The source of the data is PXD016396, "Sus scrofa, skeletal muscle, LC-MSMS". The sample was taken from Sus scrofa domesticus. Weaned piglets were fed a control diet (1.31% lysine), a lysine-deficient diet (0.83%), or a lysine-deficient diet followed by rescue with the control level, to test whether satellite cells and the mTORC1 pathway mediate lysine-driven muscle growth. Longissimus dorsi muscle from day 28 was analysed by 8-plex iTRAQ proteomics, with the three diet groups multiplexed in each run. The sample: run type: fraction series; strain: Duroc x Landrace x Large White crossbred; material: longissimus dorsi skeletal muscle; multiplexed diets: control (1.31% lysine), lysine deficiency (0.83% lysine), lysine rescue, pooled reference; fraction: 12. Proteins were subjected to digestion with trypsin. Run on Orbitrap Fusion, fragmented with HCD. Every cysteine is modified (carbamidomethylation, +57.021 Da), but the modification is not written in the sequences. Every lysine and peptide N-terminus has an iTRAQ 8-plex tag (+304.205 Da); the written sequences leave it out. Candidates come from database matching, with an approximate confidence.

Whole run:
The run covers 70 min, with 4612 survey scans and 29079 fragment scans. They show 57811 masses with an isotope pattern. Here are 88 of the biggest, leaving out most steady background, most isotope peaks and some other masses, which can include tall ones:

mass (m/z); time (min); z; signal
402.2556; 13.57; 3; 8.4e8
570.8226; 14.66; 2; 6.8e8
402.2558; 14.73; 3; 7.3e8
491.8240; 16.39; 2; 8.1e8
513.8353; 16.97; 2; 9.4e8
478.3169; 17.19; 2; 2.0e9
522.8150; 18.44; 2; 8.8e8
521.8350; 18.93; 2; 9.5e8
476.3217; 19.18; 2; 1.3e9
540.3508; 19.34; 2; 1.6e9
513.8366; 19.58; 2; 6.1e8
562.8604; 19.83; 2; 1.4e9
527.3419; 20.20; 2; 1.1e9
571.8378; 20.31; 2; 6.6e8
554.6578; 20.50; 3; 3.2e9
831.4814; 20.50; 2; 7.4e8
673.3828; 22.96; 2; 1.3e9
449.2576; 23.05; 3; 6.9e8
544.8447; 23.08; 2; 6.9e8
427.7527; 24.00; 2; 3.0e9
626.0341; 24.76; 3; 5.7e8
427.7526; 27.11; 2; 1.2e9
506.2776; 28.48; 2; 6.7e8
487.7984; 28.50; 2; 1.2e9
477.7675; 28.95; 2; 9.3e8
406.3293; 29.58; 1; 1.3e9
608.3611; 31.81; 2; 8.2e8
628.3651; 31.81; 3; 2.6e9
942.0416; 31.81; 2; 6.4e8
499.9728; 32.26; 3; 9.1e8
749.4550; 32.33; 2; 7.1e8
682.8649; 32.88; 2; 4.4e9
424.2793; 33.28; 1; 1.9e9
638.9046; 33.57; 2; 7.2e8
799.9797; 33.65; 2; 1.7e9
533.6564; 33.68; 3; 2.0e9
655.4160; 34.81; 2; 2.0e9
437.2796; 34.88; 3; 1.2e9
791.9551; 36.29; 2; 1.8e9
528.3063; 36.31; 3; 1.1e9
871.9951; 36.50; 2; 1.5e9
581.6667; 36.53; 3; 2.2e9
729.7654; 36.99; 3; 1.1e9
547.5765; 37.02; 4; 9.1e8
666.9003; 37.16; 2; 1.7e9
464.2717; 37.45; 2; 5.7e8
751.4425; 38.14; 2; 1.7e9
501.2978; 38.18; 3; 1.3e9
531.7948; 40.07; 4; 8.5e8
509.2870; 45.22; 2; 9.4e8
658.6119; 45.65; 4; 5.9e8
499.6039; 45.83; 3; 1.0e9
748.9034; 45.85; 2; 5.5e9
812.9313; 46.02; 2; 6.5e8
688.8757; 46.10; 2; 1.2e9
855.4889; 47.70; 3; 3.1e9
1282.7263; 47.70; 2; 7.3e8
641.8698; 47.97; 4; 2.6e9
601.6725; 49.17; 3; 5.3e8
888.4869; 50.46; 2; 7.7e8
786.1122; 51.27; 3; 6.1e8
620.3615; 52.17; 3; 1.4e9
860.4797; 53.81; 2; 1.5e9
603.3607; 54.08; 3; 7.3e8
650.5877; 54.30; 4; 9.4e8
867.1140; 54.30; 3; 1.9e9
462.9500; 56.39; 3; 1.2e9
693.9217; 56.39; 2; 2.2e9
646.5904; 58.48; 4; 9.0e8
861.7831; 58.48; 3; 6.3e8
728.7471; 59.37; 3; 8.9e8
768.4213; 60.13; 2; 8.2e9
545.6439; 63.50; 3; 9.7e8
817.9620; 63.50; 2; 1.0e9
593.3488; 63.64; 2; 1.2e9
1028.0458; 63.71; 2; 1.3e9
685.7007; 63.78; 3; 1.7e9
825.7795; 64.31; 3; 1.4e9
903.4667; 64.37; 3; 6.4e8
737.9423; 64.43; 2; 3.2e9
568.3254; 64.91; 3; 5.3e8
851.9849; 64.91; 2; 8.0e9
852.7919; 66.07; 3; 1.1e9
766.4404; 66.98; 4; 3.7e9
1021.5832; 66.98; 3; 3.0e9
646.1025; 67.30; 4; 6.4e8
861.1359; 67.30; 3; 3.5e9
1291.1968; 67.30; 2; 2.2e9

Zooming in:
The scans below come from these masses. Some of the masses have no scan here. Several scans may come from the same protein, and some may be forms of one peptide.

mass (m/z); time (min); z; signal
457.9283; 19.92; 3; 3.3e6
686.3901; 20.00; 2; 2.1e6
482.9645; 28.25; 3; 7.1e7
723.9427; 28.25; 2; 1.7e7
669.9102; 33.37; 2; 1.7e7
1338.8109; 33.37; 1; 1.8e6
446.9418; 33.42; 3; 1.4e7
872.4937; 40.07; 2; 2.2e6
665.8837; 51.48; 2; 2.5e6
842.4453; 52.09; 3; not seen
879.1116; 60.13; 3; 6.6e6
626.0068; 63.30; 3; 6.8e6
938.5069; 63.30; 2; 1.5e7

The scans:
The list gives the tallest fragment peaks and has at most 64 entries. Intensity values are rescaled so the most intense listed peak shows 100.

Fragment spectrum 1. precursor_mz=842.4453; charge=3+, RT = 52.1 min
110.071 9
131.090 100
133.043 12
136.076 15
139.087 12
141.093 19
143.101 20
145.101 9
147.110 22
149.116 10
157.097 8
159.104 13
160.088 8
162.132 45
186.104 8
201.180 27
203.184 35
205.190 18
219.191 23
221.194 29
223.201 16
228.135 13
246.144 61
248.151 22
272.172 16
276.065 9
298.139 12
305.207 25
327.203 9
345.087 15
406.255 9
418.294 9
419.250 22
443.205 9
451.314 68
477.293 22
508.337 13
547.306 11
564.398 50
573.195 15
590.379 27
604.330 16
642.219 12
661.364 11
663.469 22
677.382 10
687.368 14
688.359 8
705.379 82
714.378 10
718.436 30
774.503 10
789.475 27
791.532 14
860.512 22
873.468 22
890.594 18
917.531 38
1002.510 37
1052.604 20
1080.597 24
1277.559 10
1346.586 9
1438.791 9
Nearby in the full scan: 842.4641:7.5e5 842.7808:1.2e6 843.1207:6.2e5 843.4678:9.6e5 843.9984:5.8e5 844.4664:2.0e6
Peak labels:
451.31	y1
564.40	y2
663.47	y3
791.53	y4
890.59	y5
419.25	b1
547.31	b2
604.33	b3
705.38	b4
873.47	b6
1002.51	b7
1277.56	b9
774.50	y4-NH3
687.37	b4-H2O
688.36	b4-NH3
677.38	a4
298.14	int(PAE)
327.20	int(VVQ)
573.20	int(PAECD)
133.04	Imm-C(cam)
Call: NQGTPAECDCVVVQVLK, near certain, 99%
Protein: Fatty-acid amide hydrolase 1 (FAAH, Q9TUI8)

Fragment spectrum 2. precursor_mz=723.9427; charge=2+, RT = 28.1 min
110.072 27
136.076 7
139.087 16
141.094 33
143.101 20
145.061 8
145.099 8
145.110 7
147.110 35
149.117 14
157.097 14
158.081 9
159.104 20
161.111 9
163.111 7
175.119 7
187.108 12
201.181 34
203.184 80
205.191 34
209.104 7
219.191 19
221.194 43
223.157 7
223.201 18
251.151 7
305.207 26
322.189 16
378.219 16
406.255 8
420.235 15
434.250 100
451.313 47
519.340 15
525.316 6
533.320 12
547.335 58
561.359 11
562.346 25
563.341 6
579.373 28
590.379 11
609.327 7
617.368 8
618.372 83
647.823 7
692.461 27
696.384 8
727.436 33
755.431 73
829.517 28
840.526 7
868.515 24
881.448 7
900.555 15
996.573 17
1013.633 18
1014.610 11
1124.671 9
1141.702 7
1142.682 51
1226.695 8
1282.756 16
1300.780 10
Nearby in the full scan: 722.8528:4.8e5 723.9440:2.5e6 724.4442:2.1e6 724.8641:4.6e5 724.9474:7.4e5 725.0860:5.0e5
Peak labels:
451.31	y1
579.37	y2
692.46	y3
829.52	y4
900.56	y5
1013.63	y6
434.25	b1
547.34	b2
618.37	b3
755.43	b4
378.22	b4++
868.52	b5
996.57	b6
561.36	y2-H2O
562.35	y2-NH3
406.26	a1
519.34	a2
590.38	a3
727.44	a4
209.10	int(AH)
251.15	int(HI)
110.07	Imm-H
Call: ELAHIQK, near certain, 99%
Protein: Myosin-binding protein H (MYBPH, A0A8D1IK72)

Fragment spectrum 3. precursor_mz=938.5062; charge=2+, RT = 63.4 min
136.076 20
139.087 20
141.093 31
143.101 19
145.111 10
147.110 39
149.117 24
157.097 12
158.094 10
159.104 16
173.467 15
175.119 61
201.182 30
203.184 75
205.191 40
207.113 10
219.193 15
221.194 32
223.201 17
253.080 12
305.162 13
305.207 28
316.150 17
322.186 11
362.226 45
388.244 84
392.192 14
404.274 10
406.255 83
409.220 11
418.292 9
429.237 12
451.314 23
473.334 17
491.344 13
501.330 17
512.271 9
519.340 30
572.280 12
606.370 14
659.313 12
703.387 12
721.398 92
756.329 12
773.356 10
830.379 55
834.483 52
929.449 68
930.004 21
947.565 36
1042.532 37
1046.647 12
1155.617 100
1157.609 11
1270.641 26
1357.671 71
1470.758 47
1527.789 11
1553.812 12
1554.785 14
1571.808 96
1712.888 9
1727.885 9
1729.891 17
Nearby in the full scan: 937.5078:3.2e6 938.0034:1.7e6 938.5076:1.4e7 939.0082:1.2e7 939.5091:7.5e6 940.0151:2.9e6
Peak labels:
175.12	y1
322.19	y2
409.22	y3
572.28	y4
659.31	y5
773.36	y6
830.38	y7
929.45	y8
1042.53	y9
1155.62	y10
1270.64	y11
1357.67	y12
1470.76	y13
406.26	b1
519.34	b2
606.37	b3
721.40	b4
834.48	b5
947.57	b6
1046.65	b7
158.09	y1-NH3
305.16	y2-NH3
392.19	y3-NH3
756.33	y6-NH3
501.33	b2-H2O
703.39	b4-H2O
491.34	a2
930.00	parent-NH3++
157.10	int(VG)
316.15	int(ISD)
136.08	Imm-Y
Call: TISDLIVGNSYSFR, near certain, 99%
Protein: Myosin-binding protein H (MYBPH, A0A8D1IK72)

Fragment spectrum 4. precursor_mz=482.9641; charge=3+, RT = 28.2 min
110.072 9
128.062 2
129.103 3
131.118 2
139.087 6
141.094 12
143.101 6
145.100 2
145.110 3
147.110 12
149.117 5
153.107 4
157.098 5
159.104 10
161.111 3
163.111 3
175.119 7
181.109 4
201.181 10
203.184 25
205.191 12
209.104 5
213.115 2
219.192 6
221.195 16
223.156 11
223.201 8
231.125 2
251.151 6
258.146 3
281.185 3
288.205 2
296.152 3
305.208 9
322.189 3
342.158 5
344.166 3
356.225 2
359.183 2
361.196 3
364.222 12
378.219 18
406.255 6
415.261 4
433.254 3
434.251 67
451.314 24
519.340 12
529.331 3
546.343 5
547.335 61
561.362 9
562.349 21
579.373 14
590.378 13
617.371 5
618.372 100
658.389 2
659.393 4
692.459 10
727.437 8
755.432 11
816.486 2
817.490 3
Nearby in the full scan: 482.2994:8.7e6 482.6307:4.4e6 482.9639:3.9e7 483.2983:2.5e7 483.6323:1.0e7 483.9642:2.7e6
Same neutral mass as scan 2, at another charge and at about the same time. Shared peaks include scan 2's b1, b2, b3, b4, b4++, y1, y2 and y3.
Peak labels:
451.31	y1
579.37	y2
692.46	y3
415.26	y4++
434.25	b1
547.34	b2
618.37	b3
755.43	b4
378.22	b4++
561.36	y2-H2O
562.35	y2-NH3
529.33	b2-H2O
406.26	a1
519.34	a2
590.38	a3
727.44	a4
181.11	int(AH-CO)
209.10	int(AH)
110.07	Imm-H
Call: ELAHIQK, near certain, 99%
Protein: Myosin-binding protein H (MYBPH, A0A8D1IK72)

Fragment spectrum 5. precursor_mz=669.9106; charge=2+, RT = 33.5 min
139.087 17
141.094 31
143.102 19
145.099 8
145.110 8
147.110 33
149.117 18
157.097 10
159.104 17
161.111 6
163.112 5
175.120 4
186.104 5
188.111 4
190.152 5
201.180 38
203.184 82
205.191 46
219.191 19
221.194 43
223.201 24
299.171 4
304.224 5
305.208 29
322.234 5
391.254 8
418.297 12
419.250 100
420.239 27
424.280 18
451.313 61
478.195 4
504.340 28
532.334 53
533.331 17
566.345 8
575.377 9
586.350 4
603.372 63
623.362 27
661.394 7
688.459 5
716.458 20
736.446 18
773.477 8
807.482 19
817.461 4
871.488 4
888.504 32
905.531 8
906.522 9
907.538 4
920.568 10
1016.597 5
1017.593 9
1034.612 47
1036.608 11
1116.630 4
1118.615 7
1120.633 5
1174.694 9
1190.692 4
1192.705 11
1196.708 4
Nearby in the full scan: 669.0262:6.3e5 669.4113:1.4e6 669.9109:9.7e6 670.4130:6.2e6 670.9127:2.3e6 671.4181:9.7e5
Peak labels:
451.31	y1
566.35	y2
623.36	y3
736.45	y4
807.48	y5
920.57	y6
419.25	b1
532.33	b2
603.37	b3
716.46	b4
773.48	b5
888.50	b6
586.35	b3-NH3
391.25	a1
504.34	a2
575.38	a3
688.46	a4
661.39	parent-NH3++
Call: NLALGDK, near certain, 99%
Protein: Myosin-binding protein H (MYBPH, A0A8D1IK72)

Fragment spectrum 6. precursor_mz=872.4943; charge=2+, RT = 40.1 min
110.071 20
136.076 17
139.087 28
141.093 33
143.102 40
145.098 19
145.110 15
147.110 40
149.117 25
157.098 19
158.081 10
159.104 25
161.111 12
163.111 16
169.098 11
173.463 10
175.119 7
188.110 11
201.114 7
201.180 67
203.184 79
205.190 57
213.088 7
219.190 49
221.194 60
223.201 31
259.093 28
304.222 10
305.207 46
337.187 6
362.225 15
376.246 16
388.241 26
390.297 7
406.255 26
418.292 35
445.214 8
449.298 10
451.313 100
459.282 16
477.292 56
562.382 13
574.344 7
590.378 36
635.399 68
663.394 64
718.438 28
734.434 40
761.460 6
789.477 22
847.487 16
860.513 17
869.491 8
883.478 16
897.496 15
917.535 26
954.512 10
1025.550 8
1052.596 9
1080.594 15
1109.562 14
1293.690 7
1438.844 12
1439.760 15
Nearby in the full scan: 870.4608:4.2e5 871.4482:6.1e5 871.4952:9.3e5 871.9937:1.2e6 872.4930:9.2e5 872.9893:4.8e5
Peak labels:
451.31	y1
663.39	y3
883.48	y5
954.51	y6
1025.55	y7
406.26	b1
477.29	b2
590.38	b3
718.44	b4
789.48	b5
860.51	b6
917.54	b7
1080.59	b8
459.28	b2-H2O
449.30	a2
562.38	a3
1052.60	a8
136.08	Imm-Y
Call: TAIQAAGYPDK at M+1, very likely, 90% or LSSAAYPDPSK, long shot, 5%
Protein: Beta-enolase (ENO3, Q1KYT0)

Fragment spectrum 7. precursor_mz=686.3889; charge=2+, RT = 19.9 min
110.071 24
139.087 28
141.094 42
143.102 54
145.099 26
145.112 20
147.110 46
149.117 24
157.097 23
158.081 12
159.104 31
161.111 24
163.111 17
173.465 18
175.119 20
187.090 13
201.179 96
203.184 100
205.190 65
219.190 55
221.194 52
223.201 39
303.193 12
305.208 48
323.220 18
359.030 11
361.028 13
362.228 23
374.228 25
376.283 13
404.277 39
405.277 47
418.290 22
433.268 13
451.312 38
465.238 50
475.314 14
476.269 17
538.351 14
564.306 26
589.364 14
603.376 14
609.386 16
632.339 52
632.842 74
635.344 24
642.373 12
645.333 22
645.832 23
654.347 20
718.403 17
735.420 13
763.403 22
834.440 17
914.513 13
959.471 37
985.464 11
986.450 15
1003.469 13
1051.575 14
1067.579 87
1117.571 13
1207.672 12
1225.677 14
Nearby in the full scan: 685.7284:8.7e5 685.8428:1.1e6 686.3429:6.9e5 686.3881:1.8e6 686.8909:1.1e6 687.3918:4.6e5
Peak labels:
451.31	y1
538.35	y2
609.39	y3
465.24	b1
564.31	b2
635.34	b3
763.40	b4
834.44	b5
305.21	tag ion
Call: CVAQASK, very likely, 85%
Protein: 26S proteasome non-ATPase regulatory subunit 11 (A0A480K5T0)

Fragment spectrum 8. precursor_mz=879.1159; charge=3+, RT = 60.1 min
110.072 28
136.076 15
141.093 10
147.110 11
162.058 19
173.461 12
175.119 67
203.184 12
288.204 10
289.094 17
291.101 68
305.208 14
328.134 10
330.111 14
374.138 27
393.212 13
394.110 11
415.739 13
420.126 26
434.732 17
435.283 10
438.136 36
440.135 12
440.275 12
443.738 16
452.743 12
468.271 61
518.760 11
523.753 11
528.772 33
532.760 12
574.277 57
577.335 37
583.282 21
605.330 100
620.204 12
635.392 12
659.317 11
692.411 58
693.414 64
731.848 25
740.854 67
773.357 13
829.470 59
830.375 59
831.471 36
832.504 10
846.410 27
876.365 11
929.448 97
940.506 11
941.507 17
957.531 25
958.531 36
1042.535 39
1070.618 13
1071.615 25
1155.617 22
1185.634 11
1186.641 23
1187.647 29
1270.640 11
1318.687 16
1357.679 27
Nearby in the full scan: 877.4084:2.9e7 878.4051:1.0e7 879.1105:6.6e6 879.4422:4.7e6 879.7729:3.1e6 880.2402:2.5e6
Against scan 3, this peptide measures about 759.33 Da heavier. Recurring here: that scan's y5, y6, y7, y8, y9, y10, y11 and y12.
Peak labels:
175.12	y1
659.32	y5
773.36	y6
830.38	y7
929.45	y8
1042.54	y9
1155.62	y10
1270.64	y11
1357.68	y12
468.27	b1
605.33	b2
452.74	b5++
532.76	b6++
583.28	b7++
740.85	b10++
393.21	b4-H2O++
443.74	b5-H2O++
523.75	b6-H2O++
574.28	b7-H2O++
731.85	b10-H2O++
440.28	a1
577.34	a2
110.07	Imm-H
136.08	Imm-Y
Call: YHPTTCTISDLIVGNSYSFR, very likely, 90%
Protein: Myosin-binding protein H (MYBPH, A0A8D1IK72)

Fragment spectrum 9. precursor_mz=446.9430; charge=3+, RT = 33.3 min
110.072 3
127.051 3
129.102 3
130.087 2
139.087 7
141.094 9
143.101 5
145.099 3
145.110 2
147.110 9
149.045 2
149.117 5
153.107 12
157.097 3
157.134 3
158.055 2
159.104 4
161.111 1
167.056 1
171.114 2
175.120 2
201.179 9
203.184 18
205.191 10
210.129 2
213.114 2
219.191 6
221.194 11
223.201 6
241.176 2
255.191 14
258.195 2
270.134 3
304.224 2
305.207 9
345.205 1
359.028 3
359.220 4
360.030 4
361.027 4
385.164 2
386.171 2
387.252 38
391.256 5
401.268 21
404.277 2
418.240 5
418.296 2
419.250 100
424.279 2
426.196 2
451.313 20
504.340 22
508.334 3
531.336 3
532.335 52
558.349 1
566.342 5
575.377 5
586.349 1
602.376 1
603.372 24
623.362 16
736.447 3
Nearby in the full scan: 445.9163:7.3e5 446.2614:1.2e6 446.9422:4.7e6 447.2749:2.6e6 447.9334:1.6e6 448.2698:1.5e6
Same neutral mass as scan 5, at another charge and at about the same time. Shared peaks include that scan's b1, b2, b3, y1, y2, y3 and y4.
Peak labels:
451.31	y1
566.34	y2
623.36	y3
736.45	y4
419.25	b1
532.34	b2
603.37	b3
586.35	b3-NH3
391.26	a1
504.34	a2
575.38	a3
Call: NLALGDK, near certain, 99%
Protein: Myosin-binding protein H (MYBPH, A0A8D1IK72)

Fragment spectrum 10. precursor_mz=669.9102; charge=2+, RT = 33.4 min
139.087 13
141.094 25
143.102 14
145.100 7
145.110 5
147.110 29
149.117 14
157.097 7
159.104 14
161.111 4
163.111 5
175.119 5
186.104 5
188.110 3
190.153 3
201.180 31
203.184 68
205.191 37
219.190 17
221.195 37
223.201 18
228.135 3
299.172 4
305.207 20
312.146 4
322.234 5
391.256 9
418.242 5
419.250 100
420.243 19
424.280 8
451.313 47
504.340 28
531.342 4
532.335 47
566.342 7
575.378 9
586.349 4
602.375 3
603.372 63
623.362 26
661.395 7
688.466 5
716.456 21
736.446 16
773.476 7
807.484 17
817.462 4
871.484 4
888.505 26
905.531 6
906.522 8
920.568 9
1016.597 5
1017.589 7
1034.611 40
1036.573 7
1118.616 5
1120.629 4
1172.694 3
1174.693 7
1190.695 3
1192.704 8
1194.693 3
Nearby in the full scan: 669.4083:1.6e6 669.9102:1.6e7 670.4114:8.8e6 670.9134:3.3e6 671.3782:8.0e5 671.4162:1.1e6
Same precursor as scan 5 and at about the same time. Shared peaks include scan 5's b5, b6, y1, y2, y3, y4, y5 and y6.
Peak labels:
451.31	y1
566.34	y2
623.36	y3
736.45	y4
807.48	y5
920.57	y6
419.25	b1
532.34	b2
603.37	b3
716.46	b4
773.48	b5
888.51	b6
586.35	b3-NH3
871.48	b6-NH3
391.26	a1
504.34	a2
575.38	a3
688.47	a4
661.40	parent-NH3++
Call: NLALGDK, near certain, 99%
Protein: Myosin-binding protein H (MYBPH, A0A8D1IK72)

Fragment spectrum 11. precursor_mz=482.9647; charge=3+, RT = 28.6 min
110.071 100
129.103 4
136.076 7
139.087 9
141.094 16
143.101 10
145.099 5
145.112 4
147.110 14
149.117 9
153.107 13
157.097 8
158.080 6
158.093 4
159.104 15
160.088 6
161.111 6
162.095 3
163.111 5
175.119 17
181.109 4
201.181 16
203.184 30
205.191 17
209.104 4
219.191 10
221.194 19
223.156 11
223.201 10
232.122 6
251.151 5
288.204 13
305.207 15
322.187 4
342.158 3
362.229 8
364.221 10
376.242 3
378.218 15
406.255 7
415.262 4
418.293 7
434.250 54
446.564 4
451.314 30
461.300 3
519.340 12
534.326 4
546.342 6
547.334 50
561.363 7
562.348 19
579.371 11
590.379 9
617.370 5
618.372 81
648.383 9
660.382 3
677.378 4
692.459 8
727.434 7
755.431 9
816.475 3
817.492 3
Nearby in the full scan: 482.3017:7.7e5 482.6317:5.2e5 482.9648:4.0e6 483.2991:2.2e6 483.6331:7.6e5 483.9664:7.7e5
The same neutral mass as scan 2, in a different charge state. Recurring here: scan 2's b1, b2, b3, b4, b4++, y1, y2 and y3.
Peak labels:
451.31	y1
579.37	y2
692.46	y3
415.26	y4++
434.25	b1
547.33	b2
618.37	b3
755.43	b4
378.22	b4++
561.36	y2-H2O
562.35	y2-NH3
406.26	a1
519.34	a2
590.38	a3
727.43	a4
209.10	int(AH)
322.19	int(LAH)
110.07	Imm-H
Call: ELAHIQK, near certain, 99%
Protein: Myosin-binding protein H (MYBPH, A0A8D1IK72)

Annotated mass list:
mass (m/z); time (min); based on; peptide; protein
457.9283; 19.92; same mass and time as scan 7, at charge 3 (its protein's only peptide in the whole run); CVAQASK; 26S proteasome non-ATPase regulatory subunit 11 (A0A480K5T0) (rests on one peptide)
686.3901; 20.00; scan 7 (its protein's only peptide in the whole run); CVAQASK; 26S proteasome non-ATPase regulatory subunit 11 (A0A480K5T0) (rests on one peptide)
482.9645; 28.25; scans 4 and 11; ELAHIQK; MYBPH
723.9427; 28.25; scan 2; ELAHIQK; MYBPH
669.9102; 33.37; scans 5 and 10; NLALGDK; MYBPH
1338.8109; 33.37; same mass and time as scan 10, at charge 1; NLALGDK; MYBPH
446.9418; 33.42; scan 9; NLALGDK; MYBPH
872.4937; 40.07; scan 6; TAIQAAGYPDK at M+1; ENO3
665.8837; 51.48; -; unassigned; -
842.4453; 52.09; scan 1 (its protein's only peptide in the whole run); NQGTPAECDCVVVQVLK; FAAH (rests on one peptide)
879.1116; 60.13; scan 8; YHPTTCTISDLIVGNSYSFR; MYBPH
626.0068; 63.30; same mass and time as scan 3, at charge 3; TISDLIVGNSYSFR; MYBPH
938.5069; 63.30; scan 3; TISDLIVGNSYSFR; MYBPH

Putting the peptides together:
- Scans 2, 3, 4, 5, 8, 9, 10 and 11: 4 peptides of Myosin-binding protein H (MYBPH, A0A8D1IK72). These scans cover residues 168-174, 354-373 and 391-397 of its 515 residues.